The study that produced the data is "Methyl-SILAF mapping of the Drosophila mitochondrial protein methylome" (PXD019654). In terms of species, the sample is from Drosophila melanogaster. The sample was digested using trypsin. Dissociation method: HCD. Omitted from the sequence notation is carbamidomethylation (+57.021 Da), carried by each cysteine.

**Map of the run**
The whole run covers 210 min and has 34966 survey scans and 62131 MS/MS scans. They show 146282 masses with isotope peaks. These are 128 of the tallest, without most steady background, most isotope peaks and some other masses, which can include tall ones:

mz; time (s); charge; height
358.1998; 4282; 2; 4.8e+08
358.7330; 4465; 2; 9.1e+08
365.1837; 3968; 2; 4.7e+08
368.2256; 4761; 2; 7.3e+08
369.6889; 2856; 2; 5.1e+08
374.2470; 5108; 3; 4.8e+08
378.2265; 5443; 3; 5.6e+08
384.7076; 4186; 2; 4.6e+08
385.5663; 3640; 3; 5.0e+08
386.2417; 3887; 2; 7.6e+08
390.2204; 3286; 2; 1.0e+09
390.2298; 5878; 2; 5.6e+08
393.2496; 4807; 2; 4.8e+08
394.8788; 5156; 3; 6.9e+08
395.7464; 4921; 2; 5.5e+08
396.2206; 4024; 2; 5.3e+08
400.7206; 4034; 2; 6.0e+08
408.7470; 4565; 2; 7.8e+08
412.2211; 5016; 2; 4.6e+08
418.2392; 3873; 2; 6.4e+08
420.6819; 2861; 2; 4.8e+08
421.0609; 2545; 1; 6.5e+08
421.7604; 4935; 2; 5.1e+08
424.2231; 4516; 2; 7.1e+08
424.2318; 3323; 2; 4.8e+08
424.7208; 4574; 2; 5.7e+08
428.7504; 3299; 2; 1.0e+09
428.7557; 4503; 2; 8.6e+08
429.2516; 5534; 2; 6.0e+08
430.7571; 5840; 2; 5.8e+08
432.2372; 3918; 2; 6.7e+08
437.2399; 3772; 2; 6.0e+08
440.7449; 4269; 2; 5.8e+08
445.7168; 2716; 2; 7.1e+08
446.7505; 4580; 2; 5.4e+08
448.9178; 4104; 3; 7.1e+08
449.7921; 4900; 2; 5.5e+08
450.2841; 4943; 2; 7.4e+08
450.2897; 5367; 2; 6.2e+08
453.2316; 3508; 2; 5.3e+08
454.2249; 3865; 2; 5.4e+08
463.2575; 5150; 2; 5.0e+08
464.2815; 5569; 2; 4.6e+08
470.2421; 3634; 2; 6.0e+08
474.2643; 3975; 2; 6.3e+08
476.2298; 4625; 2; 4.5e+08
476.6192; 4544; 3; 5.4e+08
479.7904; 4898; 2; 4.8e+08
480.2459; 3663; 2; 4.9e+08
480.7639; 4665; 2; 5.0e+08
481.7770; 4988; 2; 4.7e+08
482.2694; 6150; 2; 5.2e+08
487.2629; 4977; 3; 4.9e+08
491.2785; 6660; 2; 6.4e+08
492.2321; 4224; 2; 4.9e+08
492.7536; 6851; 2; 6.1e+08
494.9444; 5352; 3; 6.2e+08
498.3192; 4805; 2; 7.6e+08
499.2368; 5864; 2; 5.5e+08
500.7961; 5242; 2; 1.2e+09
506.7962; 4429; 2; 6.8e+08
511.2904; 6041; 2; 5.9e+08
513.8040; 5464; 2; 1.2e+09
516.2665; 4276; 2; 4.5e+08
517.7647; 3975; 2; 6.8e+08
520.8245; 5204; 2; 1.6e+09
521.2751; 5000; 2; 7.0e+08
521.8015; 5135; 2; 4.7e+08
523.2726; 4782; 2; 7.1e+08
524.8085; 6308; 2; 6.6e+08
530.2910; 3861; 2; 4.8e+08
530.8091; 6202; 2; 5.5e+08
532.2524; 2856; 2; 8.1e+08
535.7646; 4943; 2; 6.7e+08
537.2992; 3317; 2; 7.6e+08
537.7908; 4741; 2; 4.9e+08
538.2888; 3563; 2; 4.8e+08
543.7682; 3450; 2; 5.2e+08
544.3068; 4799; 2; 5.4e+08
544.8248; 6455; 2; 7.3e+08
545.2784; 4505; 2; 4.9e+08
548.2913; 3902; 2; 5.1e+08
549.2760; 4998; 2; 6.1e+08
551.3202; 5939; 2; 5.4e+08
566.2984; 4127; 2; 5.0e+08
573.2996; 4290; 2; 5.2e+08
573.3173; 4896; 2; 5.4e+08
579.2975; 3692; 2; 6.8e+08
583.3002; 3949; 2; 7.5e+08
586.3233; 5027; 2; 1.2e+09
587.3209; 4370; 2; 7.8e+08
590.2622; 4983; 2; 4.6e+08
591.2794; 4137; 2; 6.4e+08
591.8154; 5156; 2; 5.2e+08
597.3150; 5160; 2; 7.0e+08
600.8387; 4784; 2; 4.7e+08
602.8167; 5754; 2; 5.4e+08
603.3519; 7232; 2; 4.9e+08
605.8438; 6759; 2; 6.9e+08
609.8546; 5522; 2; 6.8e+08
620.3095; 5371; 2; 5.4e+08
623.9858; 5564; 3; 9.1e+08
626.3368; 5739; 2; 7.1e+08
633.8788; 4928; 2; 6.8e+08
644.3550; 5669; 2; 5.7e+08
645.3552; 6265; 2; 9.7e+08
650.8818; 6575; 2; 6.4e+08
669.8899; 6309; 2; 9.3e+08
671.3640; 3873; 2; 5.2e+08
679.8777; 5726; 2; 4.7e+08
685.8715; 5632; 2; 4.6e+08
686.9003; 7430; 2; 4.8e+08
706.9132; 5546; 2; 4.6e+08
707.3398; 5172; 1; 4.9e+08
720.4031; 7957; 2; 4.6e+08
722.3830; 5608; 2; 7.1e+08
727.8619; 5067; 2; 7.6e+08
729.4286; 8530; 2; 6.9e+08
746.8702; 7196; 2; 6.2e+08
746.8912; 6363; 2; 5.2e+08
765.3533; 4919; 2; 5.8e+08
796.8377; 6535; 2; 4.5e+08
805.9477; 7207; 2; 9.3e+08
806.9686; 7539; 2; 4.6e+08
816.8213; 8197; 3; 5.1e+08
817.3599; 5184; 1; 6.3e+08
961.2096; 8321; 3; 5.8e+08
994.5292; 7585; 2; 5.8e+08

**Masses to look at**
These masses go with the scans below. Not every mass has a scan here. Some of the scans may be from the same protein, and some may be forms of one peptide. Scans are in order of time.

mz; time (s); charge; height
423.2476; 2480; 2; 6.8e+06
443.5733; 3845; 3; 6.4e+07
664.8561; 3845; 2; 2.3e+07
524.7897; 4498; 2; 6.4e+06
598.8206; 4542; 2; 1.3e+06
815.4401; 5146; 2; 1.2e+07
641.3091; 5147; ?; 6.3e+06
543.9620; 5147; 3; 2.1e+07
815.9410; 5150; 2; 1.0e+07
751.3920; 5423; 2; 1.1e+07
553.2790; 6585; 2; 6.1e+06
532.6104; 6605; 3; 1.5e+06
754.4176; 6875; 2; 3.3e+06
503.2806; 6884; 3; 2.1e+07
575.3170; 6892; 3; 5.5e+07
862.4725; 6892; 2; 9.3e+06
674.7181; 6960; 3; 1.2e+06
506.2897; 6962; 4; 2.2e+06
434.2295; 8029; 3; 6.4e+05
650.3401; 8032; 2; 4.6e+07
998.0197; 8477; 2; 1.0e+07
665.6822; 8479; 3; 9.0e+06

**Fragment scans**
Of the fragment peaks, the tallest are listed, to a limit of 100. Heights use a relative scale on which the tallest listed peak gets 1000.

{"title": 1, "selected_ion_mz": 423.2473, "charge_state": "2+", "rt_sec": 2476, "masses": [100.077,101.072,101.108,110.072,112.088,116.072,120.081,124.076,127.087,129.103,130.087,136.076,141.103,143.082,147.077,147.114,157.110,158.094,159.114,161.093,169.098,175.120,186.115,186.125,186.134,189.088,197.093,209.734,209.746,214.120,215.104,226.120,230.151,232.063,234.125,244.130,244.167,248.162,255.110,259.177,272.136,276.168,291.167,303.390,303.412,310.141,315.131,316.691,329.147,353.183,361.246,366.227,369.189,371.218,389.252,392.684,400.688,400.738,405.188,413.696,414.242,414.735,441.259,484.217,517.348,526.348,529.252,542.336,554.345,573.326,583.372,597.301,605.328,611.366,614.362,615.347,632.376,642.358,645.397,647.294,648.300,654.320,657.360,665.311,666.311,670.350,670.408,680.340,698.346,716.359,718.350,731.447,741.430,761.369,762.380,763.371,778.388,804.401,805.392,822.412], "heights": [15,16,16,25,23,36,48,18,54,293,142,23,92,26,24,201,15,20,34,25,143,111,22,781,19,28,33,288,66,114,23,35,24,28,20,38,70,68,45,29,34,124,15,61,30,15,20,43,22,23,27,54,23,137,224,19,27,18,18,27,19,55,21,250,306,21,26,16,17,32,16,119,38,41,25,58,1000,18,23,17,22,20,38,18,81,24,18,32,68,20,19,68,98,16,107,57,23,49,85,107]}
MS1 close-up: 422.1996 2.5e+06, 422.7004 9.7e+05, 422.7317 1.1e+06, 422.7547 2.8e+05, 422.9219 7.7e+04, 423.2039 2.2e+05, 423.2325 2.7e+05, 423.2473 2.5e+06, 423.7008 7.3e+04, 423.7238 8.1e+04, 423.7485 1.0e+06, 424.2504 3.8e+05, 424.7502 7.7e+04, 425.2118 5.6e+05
Fragment matches: 175.12 [y1 +R], 276.17 [y2 +T], 389.25 [y3 +L], 517.35 [y4 +K], 259.18 [y4 2+], 632.38 [y5 +D], 316.69 [y5 2+], 731.45 [y6 +V], 366.23 [y6 2+], 214.12 [b2 +NV], 329.15 [b3 +D], 157.11 [y1-H2O], 158.09 [y1-NH3], 614.36 [y5-H2O], 615.35 [y5-NH3], 197.09 [b2-NH3], 186.13 [a2], 414.24 [prec-H2O 2+], 414.74 [prec-NH3 2+], 215.10 [internal VD], 244.13 [internal DK], 101.11 [imm(K)], 112.09 [imm(R-NH3)]
First choice: NVDKLTR (secure, 99%)
Source protein: Isochorismatase domain-containing protein 1 (Dmel\CG3663, Q9W127)

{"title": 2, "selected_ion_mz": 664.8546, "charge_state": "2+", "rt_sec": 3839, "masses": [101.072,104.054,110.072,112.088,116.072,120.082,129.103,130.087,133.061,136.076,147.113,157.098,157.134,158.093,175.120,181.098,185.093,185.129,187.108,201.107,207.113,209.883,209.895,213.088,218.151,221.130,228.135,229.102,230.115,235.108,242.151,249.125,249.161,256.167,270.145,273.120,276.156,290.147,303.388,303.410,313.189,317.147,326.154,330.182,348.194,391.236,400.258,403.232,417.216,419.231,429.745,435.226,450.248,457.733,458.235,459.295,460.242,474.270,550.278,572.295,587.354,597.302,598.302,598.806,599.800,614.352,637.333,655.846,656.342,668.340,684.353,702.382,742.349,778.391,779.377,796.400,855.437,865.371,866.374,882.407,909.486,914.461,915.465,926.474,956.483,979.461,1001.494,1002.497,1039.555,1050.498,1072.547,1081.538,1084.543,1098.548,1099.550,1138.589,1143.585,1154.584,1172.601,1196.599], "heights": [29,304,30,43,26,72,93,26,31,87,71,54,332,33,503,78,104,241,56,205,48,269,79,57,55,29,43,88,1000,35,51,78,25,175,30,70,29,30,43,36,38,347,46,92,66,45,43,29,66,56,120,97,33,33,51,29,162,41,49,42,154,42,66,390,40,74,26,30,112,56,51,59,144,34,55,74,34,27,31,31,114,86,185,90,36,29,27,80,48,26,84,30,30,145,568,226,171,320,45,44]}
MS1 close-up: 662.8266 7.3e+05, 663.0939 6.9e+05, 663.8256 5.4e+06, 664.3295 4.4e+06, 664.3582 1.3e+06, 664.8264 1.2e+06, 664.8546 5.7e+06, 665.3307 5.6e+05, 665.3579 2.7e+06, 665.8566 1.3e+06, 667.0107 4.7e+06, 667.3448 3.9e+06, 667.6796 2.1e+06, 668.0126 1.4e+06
Fragment matches: 175.12 [y1 +R], 290.15 [y2 +D], 403.23 [y3 +L], 474.27 [y4 +A], 587.35 [y5 +L], 702.38 [y6 +D], 429.75 [y7 2+ +R], 228.14 [b2 +LN], 742.35 [b6], 855.44 [b7 +L], 926.47 [b8 +A], 1039.56 [b9 +L], 1154.58 [b10 +D], 158.09 [y1-NH3], 273.12 [y2-NH3], 956.48 [y8-NH3], 1084.54 [y9-NH3], 599.80 [y10-NH3 2+], 655.85 [prec-H2O 2+], 656.34 [prec-NH3 2+], 101.07 [imm(Q)], 112.09 [imm(R-NH3)]
First choice: LNQDRDLALDR (secure, 99%)
Source protein: Isochorismatase domain-containing protein 1 (Dmel\CG3663, Q9W127)
Likely co-fragmented peptide: MPPSPNEDQIAK [z=2] - 147.11 [y1], 218.15 [y2], 229.10 [b2], 326.15 [b3], 459.30 [y4], 914.46 [y8], 1001.49 [y9], 1098.55 [y10]

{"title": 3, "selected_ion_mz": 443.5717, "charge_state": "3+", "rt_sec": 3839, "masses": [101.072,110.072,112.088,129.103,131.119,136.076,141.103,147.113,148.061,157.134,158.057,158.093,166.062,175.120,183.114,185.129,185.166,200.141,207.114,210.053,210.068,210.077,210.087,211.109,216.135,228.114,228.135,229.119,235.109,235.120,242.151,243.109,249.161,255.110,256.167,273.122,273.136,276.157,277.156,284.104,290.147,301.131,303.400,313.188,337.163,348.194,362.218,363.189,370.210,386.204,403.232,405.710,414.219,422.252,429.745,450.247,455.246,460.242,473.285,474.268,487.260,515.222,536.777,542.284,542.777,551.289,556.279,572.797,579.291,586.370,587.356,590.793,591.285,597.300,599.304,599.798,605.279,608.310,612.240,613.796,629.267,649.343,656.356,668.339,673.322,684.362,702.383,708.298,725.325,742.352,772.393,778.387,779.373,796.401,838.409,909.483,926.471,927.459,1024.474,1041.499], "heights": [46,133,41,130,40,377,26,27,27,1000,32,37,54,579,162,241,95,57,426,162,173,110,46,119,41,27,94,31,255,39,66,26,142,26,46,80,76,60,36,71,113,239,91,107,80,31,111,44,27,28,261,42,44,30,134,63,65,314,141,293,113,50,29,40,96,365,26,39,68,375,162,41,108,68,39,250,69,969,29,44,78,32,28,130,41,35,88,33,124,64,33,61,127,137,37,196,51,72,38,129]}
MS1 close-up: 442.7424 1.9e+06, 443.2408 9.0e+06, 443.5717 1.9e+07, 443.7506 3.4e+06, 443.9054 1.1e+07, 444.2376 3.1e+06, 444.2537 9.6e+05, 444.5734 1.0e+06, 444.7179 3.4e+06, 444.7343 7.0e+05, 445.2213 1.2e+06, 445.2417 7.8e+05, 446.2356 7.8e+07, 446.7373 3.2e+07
Same neutral mass as scan 2, at another charge and at about the same time. The peaks in common include scan 2's b8, y1, y2, y3, y4, y5, y6 and y7 2+.
Fragment matches: 175.12 [y1 +R], 290.15 [y2 +D], 403.23 [y3 +L], 474.27 [y4 +A], 587.36 [y5 +L], 702.38 [y6 +D], 429.75 [y7 2+ +R], 487.26 [y8 2+ +D], 551.29 [y9 2+ +Q], 608.31 [y10 2+ +N], 228.14 [b2 +LN], 742.35 [b6], 926.47 [b8 +LA], 158.09 [y1-NH3], 273.12 [y2-NH3], 386.20 [y3-NH3], 542.28 [y9-H2O 2+], 542.78 [y9-NH3 2+], 599.30 [y10-H2O 2+], 599.80 [y10-NH3 2+], 211.11 [b2-NH3], 725.33 [b6-NH3], 838.41 [b7-NH3], 200.14 [a2], 515.22 [internal QDRD], 101.07 [imm(Q)], 112.09 [imm(R-NH3)]
First choice: LNQDRDLALDR (secure, 99%)
Source protein: Isochorismatase domain-containing protein 1 (Dmel\CG3663, Q9W127)

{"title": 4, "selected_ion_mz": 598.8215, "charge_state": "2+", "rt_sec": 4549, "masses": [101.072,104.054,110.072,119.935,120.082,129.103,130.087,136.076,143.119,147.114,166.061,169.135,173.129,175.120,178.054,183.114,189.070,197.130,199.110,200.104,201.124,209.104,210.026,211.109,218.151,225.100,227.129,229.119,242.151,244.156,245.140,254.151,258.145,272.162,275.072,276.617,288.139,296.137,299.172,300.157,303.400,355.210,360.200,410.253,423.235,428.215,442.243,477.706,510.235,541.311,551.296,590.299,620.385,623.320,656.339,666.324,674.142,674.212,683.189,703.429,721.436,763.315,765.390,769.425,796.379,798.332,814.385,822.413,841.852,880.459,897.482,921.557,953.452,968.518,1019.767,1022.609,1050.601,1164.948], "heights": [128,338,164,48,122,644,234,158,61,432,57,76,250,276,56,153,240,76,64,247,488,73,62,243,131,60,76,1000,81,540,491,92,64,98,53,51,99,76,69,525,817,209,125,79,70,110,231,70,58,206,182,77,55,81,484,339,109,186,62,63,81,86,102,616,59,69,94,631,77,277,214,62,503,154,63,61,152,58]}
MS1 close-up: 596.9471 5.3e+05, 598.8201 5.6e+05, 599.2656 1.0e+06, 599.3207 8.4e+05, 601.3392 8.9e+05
Fragment matches: 147.11 [y1 +K], 218.15 [y2 +A], 355.21 [y3 +H], 442.24 [y4 +S], 541.31 [y5 +V], 656.34 [y6 +D], 769.43 [y7 +L], 897.48 [y8 +Q], 968.52 [y9 +A], 229.12 [b2 +[+27.9949]-TV], 300.16 [b3 +A], 428.22 [b4 +Q], 129.10 [y1-H2O], 130.09 [y1-NH3], 880.46 [y8-NH3], 211.11 [b2-H2O], 201.12 [a2], 272.16 [a3], 296.14 [internal SHA], 299.17 [internal VAQ], 101.07 [imm(Q)], 110.07 [imm(H)]
First choice: [+27.9949]-TVAQLDVSHAK (probable, 90%)
Source protein: Isochorismatase domain-containing protein 1 (Dmel\CG3663, Q9W127)

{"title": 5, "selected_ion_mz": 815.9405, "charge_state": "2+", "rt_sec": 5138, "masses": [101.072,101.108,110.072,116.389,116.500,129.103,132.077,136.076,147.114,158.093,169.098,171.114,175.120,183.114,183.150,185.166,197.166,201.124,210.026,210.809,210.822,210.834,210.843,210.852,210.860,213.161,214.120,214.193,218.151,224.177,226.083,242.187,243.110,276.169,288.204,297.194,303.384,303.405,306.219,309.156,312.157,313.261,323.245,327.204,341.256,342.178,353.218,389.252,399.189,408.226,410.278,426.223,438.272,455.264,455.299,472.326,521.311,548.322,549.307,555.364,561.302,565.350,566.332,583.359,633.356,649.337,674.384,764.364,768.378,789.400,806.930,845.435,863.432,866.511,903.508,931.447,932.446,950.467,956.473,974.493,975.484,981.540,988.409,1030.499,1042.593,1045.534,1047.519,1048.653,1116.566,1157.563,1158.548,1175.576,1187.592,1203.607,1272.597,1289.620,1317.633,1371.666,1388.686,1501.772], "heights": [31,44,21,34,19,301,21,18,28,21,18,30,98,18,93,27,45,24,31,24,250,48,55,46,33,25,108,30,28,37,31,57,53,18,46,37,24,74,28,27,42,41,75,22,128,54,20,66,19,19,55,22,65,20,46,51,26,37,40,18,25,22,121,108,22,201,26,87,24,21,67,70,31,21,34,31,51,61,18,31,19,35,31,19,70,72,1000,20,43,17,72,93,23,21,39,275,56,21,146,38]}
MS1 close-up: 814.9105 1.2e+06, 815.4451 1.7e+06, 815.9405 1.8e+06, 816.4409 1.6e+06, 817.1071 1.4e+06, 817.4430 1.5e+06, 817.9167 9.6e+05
Fragment matches: 175.12 [y1 +R], 276.17 [y2 +T], 389.25 [y3 +L], 649.34 [y5 +ME], 764.36 [y6 +D], 863.43 [y7 +V], 950.47 [y8 +S], 1047.52 [y9 +P], 1175.58 [y10 +Q], 1289.62 [y11 +N], 1388.69 [y12 +V], 1501.77 [y13 +L], 242.19 [b2 +KL], 341.26 [b3 +V], 455.30 [b4 +N], 583.36 [b5 +Q], 866.51 [b8 +PSV], 981.54 [b9 +D], 158.09 [y1-NH3], 932.45 [y8-H2O], 1030.50 [y9-NH3], 1157.56 [y10-H2O], 1158.55 [y10-NH3], 1272.60 [y11-NH3], 1371.67 [y12-NH3], 224.18 [b2-H2O], 323.25 [b3-H2O], 438.27 [b4-NH3], 565.35 [b5-H2O], 566.33 [b5-NH3], 101.11 [a1], 214.19 [a2], 313.26 [a3], 555.36 [a5], 806.93 [prec-NH3 2+], 185.17 [internal LV-CO], 213.16 [internal LV], 214.12 [internal VN], 243.11 [internal NQ], 327.20 [internal LVN], 342.18 [internal VNQ], 399.19 [internal PSVD], 455.26 [internal LVNQ], 101.07 [imm(Q)]
First choice: KLVNQPSVDMELTR at M+1 (secure, 99%)
Source protein: Isochorismatase domain-containing protein 1 (Dmel\CG3663, Q9W127)

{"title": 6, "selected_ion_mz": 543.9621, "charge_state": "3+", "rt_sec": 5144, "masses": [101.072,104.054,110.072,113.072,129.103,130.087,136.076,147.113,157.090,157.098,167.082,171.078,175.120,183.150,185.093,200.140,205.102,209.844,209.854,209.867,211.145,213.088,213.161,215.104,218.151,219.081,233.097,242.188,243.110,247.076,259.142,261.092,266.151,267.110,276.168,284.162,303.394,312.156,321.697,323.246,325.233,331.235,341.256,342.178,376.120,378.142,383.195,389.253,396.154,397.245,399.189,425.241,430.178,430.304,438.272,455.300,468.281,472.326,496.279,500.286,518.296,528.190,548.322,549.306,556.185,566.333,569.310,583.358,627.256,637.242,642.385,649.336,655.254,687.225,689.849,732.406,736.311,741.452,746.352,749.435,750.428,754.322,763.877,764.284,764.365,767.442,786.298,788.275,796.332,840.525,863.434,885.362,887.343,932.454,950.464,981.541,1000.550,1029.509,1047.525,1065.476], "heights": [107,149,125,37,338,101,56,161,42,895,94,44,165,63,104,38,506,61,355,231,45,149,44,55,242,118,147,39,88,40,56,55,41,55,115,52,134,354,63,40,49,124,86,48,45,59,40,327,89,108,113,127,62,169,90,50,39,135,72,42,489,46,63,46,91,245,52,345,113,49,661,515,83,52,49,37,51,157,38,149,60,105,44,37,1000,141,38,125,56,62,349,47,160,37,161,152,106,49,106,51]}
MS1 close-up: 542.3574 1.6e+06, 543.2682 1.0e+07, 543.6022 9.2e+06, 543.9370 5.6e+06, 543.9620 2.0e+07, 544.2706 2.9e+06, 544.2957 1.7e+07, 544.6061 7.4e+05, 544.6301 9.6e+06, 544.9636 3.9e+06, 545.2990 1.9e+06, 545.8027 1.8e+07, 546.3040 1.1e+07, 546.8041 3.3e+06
Fragment matches: 175.12 [y1 +R], 276.17 [y2 +T], 389.25 [y3 +L], 518.30 [y4 +E], 649.34 [y5 +M], 764.37 [y6 +D], 863.43 [y7 +V], 950.46 [y8 +S], 1047.53 [y9 +P], 242.19 [b2 +KL], 341.26 [b3 +V], 455.30 [b4 +N], 583.36 [b5 +Q], 767.44 [b7 +PS], 981.54 [b9 +VD], 259.14 [y2-NH3], 500.29 [y4-H2O], 746.35 [y6-H2O], 932.45 [y8-H2O], 1029.51 [y9-H2O], 323.25 [b3-H2O], 438.27 [b4-NH3], 566.33 [b5-NH3], 749.44 [b7-H2O], 266.15 [internal PSV-H2O], 284.16 [internal PSV], 342.18 [internal VNQ], 376.12 [internal DME], 399.19 [internal PSVD], 101.07 [imm(Q)], 104.05 [imm(M)]
First choice: KLVNQPSVDMELTR (secure, 99%)
Source protein: Isochorismatase domain-containing protein 1 (Dmel\CG3663, Q9W127)

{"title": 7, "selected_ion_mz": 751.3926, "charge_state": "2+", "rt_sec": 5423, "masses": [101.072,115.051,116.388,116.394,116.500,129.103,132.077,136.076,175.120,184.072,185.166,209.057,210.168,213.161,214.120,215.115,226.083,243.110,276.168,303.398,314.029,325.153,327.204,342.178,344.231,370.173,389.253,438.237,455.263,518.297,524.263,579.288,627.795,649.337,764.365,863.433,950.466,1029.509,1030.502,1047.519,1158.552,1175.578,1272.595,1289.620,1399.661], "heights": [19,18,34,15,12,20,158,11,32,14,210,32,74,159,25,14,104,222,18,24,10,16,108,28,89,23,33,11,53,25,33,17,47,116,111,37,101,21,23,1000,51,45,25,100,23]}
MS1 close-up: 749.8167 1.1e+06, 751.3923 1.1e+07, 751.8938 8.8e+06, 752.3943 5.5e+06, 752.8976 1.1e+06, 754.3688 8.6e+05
Relative to scan 6, this peptide measures about 128.09 Da lighter. Recurring here: that scan's y2, y3, y4, y5, y6, y7, y8 and y9. Moved by the same mass: that scan's b3 to 213.16 (b2 here), b4 to 327.20 (b3 here), b5 to 455.26 (b4 here).
Fragment matches: 175.12 [y1 +R], 276.17 [y2 +T], 389.25 [y3 +L], 518.30 [y4 +E], 649.34 [y5 +M], 764.37 [y6 +D], 863.43 [y7 +V], 950.47 [y8 +S], 1047.52 [y9 +P], 524.26 [y9 2+], 1175.58 [y10 +Q], 1289.62 [y11 +N], 213.16 [b2 +LV], 327.20 [b3 +N], 455.26 [b4 +Q], 1029.51 [y9-H2O], 1158.55 [y10-NH3], 579.29 [y10-H2O 2+], 1272.60 [y11-NH3], 438.24 [b4-NH3], 185.17 [a2], 214.12 [internal VN], 215.12 [internal NQ-CO], 243.11 [internal NQ], 342.18 [internal VNQ], 101.07 [imm(Q)]
First choice: LVNQPSVDMELTR (secure, 99%)
Source protein: Isochorismatase domain-containing protein 1 (Dmel\CG3663, Q9W127)

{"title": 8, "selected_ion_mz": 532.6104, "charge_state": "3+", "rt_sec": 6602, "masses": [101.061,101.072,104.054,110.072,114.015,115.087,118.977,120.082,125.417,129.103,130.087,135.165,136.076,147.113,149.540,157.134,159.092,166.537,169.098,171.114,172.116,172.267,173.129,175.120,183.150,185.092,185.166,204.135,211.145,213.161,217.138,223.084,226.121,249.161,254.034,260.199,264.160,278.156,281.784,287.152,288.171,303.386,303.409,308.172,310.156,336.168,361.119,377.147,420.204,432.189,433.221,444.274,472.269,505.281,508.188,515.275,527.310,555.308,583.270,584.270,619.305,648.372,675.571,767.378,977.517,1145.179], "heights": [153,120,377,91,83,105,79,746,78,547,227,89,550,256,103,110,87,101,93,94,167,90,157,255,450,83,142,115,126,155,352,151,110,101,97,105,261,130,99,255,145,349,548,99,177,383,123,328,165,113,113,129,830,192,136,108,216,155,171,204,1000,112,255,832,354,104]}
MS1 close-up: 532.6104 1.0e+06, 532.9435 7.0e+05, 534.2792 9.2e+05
Fragment matches: 147.11 [y1 +K], 260.20 [y2 +I], 505.28 [y4 +NM], 767.38 [y6 +FD], 977.52 [y8 +PL], 472.27 [b4], 619.31 [b5 +M[+15.9949]], 310.16 [b5 2+], 129.10 [y1-H2O], 130.09 [y1-NH3], 287.15 [b2-NH3], 555.31 [b5-CH4SO], 444.27 [a4], 361.12 [internal DNM], 377.15 [internal FDN], 508.19 [internal FDNM], 104.05 [imm(M)], 120.08 [imm(F)]
First choice: FRPAM[+15.9949]PLFDNMIK (secure, 99%)
Source protein: Isochorismatase domain-containing protein 1 (Dmel\CG3663, Q9W127)

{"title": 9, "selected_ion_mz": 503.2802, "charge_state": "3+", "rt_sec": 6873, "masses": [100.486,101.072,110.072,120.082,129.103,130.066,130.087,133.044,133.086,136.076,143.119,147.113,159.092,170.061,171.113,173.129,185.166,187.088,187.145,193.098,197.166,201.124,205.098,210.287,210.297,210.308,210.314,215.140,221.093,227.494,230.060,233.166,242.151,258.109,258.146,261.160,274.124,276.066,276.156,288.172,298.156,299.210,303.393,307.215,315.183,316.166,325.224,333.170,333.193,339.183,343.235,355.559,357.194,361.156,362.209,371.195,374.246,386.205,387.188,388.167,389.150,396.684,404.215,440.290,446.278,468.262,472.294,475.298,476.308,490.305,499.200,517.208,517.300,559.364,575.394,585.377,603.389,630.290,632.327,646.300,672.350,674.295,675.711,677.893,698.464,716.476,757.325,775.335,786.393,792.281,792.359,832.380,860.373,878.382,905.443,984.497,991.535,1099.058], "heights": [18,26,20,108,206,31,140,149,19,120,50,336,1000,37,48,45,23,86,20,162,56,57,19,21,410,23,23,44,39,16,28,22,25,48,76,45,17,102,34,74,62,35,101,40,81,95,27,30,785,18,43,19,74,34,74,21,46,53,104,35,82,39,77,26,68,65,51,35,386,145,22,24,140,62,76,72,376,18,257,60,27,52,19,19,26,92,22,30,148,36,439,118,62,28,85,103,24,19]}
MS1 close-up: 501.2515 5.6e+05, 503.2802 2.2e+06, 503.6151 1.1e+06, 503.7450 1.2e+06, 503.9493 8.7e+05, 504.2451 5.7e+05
Fragment matches: 147.11 [y1 +K], 276.16 [y2 +E], 404.22 [y3 +Q], 517.30 [y4 +I], 632.33 [y5 +D], 792.36 [y6 +C], 396.68 [y6 2+], 905.44 [y7 +L], 343.24 [b3 +KTL], 490.31 [b4 +F], 603.39 [b5 +L], 716.48 [b6 +L], 991.54 [b8 +CD], 129.10 [y1-H2O], 130.09 [y1-NH3], 258.15 [y2-H2O], 386.21 [y3-H2O], 387.19 [y3-NH3], 775.34 [y6-NH3], 388.17 [y6-NH3 2+], 325.22 [b3-H2O], 472.29 [b4-H2O], 585.38 [b5-H2O], 698.46 [b6-H2O], 575.39 [a5], 362.21 [internal TLF], 371.20 [internal IQE], 374.25 [internal LFL], 389.15 [internal LCD], 517.21 [internal CDIQ], 101.07 [imm(Q)], 120.08 [imm(F)], 133.04 [imm(C(cam))]
First choice: KTLFLLCDIQEK (secure, 99%)
Source protein: Isochorismatase domain-containing protein 1 (Dmel\CG3663, Q9W127)

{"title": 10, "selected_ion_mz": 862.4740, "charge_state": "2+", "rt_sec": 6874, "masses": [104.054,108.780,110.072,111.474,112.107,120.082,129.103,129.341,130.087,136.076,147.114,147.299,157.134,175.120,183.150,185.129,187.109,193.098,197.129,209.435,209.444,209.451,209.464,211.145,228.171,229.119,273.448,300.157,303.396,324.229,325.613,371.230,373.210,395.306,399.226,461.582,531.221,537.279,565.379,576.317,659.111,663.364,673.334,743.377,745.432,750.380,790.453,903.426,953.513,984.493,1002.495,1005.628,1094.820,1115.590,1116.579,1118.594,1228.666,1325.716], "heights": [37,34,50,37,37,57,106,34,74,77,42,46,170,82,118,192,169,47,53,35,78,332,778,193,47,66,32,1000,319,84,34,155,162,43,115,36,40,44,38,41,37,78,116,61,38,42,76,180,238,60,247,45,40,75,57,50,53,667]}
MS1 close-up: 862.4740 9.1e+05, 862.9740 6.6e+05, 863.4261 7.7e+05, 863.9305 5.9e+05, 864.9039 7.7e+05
Fragment matches: 147.11 [y1 +K], 373.21 [y3 +PE], 673.33 [y5 +HY], 903.43 [y7 +TE], 1002.50 [y8 +V], 1228.67 [y10 +LI], 1325.72 [y11 +P], 663.36 [y11 2+], 185.13 [b2 +AL], 300.16 [b3 +D], 399.23 [b4 +V], 129.10 [y1-H2O], 130.09 [y1-NH3], 984.49 [y8-H2O], 157.13 [a2], 371.23 [a4], 183.15 [internal PL-CO], 197.13 [internal VP], 211.15 [internal PL], 229.12 [internal LD], 324.23 [internal PLI], 531.22 [internal TEHY], 110.07 [imm(H)], 136.08 [imm(Y)]
First choice: ALDVPLIVTEHYPEK (secure, 99%)
Source protein: Isochorismatase domain-containing protein 1 (Dmel\CG3663, Q9W127)

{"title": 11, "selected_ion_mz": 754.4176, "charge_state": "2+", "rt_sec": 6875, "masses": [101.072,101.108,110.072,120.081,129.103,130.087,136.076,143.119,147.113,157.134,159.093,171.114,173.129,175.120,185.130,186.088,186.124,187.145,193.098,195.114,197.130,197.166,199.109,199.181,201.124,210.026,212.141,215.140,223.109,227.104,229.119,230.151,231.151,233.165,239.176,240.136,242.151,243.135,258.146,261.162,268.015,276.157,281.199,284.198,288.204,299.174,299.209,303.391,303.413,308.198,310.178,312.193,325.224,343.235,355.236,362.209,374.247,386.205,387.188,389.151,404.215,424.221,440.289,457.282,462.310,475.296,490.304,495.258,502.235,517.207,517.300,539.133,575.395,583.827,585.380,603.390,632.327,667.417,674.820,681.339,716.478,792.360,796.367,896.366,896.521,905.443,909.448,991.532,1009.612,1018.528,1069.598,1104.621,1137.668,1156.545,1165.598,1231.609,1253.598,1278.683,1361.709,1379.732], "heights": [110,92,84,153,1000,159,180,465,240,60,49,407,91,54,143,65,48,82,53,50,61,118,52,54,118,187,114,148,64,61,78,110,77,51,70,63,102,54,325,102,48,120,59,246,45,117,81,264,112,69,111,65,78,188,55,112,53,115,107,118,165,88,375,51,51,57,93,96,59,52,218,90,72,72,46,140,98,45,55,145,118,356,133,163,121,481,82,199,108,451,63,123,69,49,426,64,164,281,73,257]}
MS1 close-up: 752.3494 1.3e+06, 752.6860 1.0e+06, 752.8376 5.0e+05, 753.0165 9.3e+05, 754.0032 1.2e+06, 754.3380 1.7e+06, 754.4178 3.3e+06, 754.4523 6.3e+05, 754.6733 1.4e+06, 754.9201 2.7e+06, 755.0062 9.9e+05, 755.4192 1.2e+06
Same neutral mass as scan 9, in a different charge state and at about the same time. The peaks in common include that scan's b8, y1, y2, y3, y4, y5, y6 and y7.
Fragment matches: 147.11 [y1 +K], 276.16 [y2 +E], 404.22 [y3 +Q], 517.30 [y4 +I], 632.33 [y5 +D], 792.36 [y6 +C], 905.44 [y7 +L], 1018.53 [y8 +L], 1165.60 [y9 +F], 1278.68 [y10 +L], 1379.73 [y11 +T], 230.15 [b2 +KT], 343.24 [b3 +L], 490.30 [b4 +F], 603.39 [b5 +L], 716.48 [b6 +L], 991.53 [b8 +CD], 1104.62 [b9 +I], 1361.71 [b11 +QE], 129.10 [y1-H2O], 130.09 [y1-NH3], 258.15 [y2-H2O], 386.21 [y3-H2O], 387.19 [y3-NH3], 212.14 [b2-H2O], 325.22 [b3-H2O], 585.38 [b5-H2O], 101.11 [a1], 462.31 [a4], 575.40 [a5], 362.21 [internal TLF], 374.25 [internal LFL], 389.15 [internal LCD], 475.30 [internal TLFL], 502.24 [internal LLCD], 517.21 [internal CDIQ], 101.07 [imm(Q)], 120.08 [imm(F)]
First choice: KTLFLLCDIQEK (secure, 99%)
Source protein: Isochorismatase domain-containing protein 1 (Dmel\CG3663, Q9W127)
Likely co-fragmented peptide: SLGLQLTQNLPPVK [z=2] - 201.12 [b2], 440.29 [y4], 667.42 [y6], 896.52 [y8], 1009.61 [y9], 1137.67 [y10]

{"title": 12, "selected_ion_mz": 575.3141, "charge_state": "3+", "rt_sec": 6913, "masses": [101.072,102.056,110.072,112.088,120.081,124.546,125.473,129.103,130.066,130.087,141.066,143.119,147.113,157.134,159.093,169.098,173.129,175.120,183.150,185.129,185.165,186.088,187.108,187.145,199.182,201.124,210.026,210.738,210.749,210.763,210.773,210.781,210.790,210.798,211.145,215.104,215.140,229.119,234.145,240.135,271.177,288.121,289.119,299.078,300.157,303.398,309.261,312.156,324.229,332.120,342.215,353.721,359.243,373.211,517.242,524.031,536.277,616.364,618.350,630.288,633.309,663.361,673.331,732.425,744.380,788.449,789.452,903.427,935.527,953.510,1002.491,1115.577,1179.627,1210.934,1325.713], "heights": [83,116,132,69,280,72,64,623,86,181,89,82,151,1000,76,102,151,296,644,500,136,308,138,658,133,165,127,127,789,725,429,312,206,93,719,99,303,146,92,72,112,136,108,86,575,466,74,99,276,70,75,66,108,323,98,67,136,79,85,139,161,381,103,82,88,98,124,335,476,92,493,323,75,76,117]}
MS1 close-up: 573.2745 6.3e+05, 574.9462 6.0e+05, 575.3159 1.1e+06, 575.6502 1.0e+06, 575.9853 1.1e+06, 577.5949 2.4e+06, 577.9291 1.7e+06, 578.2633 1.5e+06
Same neutral mass as scan 10, at another charge. Recurring here: that scan's b3, y1, y3, y5, y7, y8, y11 and y11 2+.
Fragment matches: 147.11 [y1 +K], 373.21 [y3 +PE], 187.11 [y3 2+], 536.28 [y4 +Y], 673.33 [y5 +H], 903.43 [y7 +TE], 1002.49 [y8 +V], 1115.58 [y9 +I], 1325.71 [y11 +PL], 663.36 [y11 2+], 185.13 [b2 +AL], 300.16 [b3 +D], 129.10 [y1-H2O], 130.09 [y1-NH3], 157.13 [a2], 312.16 [internal DVP], 324.23 [internal PLI], 102.06 [imm(E)], 110.07 [imm(H)]
First choice: ALDVPLIVTEHYPEK (secure, 99%)
Source protein: Isochorismatase domain-containing protein 1 (Dmel\CG3663, Q9W127)

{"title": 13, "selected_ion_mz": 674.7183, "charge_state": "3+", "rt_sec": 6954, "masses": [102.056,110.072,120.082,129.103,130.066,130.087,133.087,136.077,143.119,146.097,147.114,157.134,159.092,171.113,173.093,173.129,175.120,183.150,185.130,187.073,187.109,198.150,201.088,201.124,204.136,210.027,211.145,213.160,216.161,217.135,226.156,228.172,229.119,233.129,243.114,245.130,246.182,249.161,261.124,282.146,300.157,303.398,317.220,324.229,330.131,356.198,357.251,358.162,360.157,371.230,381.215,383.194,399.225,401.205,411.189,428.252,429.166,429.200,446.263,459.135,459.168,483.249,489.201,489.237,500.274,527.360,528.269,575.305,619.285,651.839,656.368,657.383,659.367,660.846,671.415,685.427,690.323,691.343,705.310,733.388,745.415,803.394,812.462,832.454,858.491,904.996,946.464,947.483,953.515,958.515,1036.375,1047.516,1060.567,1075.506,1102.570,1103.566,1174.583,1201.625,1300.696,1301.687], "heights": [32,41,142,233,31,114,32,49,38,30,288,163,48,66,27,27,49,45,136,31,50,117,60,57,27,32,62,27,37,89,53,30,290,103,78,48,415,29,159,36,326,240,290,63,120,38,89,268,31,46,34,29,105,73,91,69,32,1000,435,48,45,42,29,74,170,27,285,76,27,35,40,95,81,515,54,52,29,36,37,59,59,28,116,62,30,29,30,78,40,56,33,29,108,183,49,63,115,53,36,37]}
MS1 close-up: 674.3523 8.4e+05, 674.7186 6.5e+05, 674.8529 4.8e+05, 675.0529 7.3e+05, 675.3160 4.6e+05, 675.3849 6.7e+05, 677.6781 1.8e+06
Against scan 10, the neutral mass is about 298.20 Da heavier. The peaks in common include that scan's b2, b3, b4 and y1. Shifted by that mass, divided by the ion's charge: that scan's y3 to 671.42 (y6 here), y7 to 1201.63 (y10 here), y8 to 1300.70 (y11 here), y11 2+ to 812.46 (y14 2+ here).
Fragment matches: 147.11 [y1 +K], 204.14 [y2 +G], 317.22 [y3 +L], 671.42 [y6 +PEK], 1201.63 [y10], 1300.70 [y11 +V], 812.46 [y14 2+ +PLI], 185.13 [b2 +AL], 300.16 [b3 +D], 399.23 [b4 +V], 129.10 [y1-H2O], 130.09 [y1-NH3], 187.11 [y2-NH3], 282.15 [b3-H2O], 381.22 [b4-H2O], 157.13 [a2], 371.23 [a4], 102.06 [imm(E)], 110.07 [imm(H)], 136.08 [imm(Y)]
First choice: ALDVPLIVTEHYPEKLGK (secure, 98%)
Source protein: Isochorismatase domain-containing protein 1 (Dmel\CG3663, Q9W127)

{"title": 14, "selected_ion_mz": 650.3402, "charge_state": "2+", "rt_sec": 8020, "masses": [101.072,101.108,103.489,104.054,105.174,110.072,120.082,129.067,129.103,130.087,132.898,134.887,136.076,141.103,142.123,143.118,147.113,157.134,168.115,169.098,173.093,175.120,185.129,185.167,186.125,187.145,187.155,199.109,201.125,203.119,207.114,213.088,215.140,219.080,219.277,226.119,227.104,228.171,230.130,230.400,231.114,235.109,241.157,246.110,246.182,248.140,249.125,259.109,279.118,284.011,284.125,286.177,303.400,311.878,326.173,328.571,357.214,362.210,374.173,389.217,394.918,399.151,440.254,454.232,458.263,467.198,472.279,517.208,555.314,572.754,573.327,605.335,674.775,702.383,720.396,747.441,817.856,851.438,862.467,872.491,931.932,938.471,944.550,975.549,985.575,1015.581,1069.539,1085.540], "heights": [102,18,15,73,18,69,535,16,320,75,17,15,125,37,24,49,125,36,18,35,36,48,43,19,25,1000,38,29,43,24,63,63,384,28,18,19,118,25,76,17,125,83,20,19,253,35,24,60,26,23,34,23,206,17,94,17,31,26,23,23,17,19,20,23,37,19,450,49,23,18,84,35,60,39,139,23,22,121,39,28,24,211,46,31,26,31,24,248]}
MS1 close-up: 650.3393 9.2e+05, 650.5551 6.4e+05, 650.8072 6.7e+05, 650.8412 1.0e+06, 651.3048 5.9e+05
Fragment matches: 147.11 [y1 +K], 246.18 [y2 +V], 472.28 [y4 +PE], 573.33 [y5 +T], 720.40 [y6 +F], 851.44 [y7 +M], 938.47 [y8 +S], 1085.54 [y9 +F], 215.14 [b2 +TL], 362.21 [b3 +F], 129.10 [y1-H2O], 130.09 [y1-NH3], 228.17 [y2-H2O], 357.21 [y3-H2O], 555.31 [y5-H2O], 702.38 [y6-H2O], 187.15 [a2], 199.11 [internal TP], 207.11 [internal FS-CO], 219.08 [internal SM], 227.10 [internal PE], 231.11 [internal FT-H2O], 235.11 [internal FS], 249.13 [internal FT], 279.12 [internal MF], 326.17 [internal PEV], 467.20 [internal SMFT], 101.11 [imm(K)], 104.05 [imm(M)], 120.08 [imm(F)]
First choice: TLFSMFTPEVK (secure, 99%)
Source protein: Isochorismatase domain-containing protein 1 (Dmel\CG3663, Q9W127)

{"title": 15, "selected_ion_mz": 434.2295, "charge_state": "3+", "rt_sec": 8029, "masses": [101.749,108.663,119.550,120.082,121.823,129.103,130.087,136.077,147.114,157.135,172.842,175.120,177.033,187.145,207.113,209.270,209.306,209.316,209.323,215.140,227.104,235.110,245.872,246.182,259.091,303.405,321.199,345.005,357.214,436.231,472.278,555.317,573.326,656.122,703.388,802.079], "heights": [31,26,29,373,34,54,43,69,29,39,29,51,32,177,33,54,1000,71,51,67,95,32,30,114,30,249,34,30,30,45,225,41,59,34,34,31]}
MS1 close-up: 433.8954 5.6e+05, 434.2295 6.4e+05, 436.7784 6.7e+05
Fragment matches: 147.11 [y1 +K], 246.18 [y2 +V], 472.28 [y4 +PE], 573.33 [y5 +T], 215.14 [b2 +TL], 129.10 [y1-H2O], 130.09 [y1-NH3], 357.21 [y3-H2O], 555.32 [y5-H2O], 187.15 [a2], 120.08 [imm(F)]
First choice: TLFSMFTPEVK at M+1 (secure, 99%)
Source protein: Isochorismatase domain-containing protein 1 (Dmel\CG3663, Q9W127)

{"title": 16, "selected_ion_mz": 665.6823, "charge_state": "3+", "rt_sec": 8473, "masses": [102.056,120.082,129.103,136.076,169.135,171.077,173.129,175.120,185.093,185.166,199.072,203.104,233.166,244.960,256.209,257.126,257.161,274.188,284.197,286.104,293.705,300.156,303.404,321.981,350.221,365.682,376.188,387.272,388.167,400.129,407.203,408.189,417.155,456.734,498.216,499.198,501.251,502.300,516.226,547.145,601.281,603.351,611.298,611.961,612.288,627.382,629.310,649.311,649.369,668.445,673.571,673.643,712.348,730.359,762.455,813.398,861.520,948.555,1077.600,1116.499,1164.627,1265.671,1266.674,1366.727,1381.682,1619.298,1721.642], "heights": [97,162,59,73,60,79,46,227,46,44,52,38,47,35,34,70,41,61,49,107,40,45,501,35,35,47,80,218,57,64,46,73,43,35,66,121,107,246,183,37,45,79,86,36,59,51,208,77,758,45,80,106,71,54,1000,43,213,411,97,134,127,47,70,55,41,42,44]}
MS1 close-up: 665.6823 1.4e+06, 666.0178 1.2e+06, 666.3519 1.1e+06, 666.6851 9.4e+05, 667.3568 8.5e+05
Fragment matches: 175.12 [y1 +R], 274.19 [y2 +V], 387.27 [y3 +L], 502.30 [y4 +D], 649.37 [y5 +F], 762.46 [y6 +I], 861.52 [y7 +V], 948.56 [y8 +S], 1077.60 [y9 +E], 1164.63 [y10 +S], 1265.67 [y11 +T], 1366.73 [y12 +T], 257.13 [b3 +QAG], 417.16 [b4 +C], 516.23 [b5 +V], 629.31 [b6 +I], 730.36 [b7 +T], 257.16 [y2-NH3], 400.13 [b4-NH3], 498.22 [b5-H2O], 499.20 [b5-NH3], 611.30 [b6-H2O], 612.29 [b6-NH3], 712.35 [b7-H2O], 813.40 [b8-H2O], 1116.50 [b11-H2O], 185.09 [internal TT-H2O], 203.10 [internal TT], 376.19 [internal IFD], 388.17 [internal AGCV], 102.06 [imm(E)], 120.08 [imm(F)], 1266.67 [y11 isotope]
First choice: QAGCVITTSESVIFDLVR (secure, 99%)
Source protein: Isochorismatase domain-containing protein 1 (Dmel\CG3663, Q9W127)

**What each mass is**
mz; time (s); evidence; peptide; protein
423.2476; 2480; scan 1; NVDKLTR; Isochorismatase domain-containing protein 1 (Q9W127)
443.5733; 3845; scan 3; LNQDRDLALDR; Isochorismatase domain-containing protein 1 (Q9W127)
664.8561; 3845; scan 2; LNQDRDLALDR; Isochorismatase domain-containing protein 1 (Q9W127)
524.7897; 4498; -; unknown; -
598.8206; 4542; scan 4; [+27.9949]-TVAQLDVSHAK; Isochorismatase domain-containing protein 1 (Q9W127)
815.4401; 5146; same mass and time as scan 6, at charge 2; KLVNQPSVDMELTR; Isochorismatase domain-containing protein 1 (Q9W127)
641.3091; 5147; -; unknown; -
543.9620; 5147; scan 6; KLVNQPSVDMELTR; Isochorismatase domain-containing protein 1 (Q9W127)
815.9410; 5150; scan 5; KLVNQPSVDMELTR at M+1; Isochorismatase domain-containing protein 1 (Q9W127)
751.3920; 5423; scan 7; LVNQPSVDMELTR; Isochorismatase domain-containing protein 1 (Q9W127)
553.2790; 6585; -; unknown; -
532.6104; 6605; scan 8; FRPAM[+15.9949]PLFDNMIK; Isochorismatase domain-containing protein 1 (Q9W127)
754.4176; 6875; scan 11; KTLFLLCDIQEK; Isochorismatase domain-containing protein 1 (Q9W127)
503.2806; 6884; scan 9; KTLFLLCDIQEK; Isochorismatase domain-containing protein 1 (Q9W127)
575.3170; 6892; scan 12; ALDVPLIVTEHYPEK; Isochorismatase domain-containing protein 1 (Q9W127)
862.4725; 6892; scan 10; ALDVPLIVTEHYPEK; Isochorismatase domain-containing protein 1 (Q9W127)
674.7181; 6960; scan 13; ALDVPLIVTEHYPEKLGK; Isochorismatase domain-containing protein 1 (Q9W127)
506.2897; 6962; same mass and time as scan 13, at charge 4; ALDVPLIVTEHYPEKLGK; Isochorismatase domain-containing protein 1 (Q9W127)
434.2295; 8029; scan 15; TLFSMFTPEVK at M+1; Isochorismatase domain-containing protein 1 (Q9W127)
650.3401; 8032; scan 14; TLFSMFTPEVK; Isochorismatase domain-containing protein 1 (Q9W127)
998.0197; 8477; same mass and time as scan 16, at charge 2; QAGCVITTSESVIFDLVR; Isochorismatase domain-containing protein 1 (Q9W127)
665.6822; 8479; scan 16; QAGCVITTSESVIFDLVR; Isochorismatase domain-containing protein 1 (Q9W127)

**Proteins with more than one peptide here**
- Scans 1, 2, 3, 4, 5, 6, 7, 8, 9, 10, 11, 12, 13, 14, 15 and 16: 11 peptides of Isochorismatase domain-containing protein 1 (Dmel\CG3663, Q9W127). These scans cover residues 12-43, 47-75, 81-91, 141-151, 154-171 and 183-196 of its 208 residues.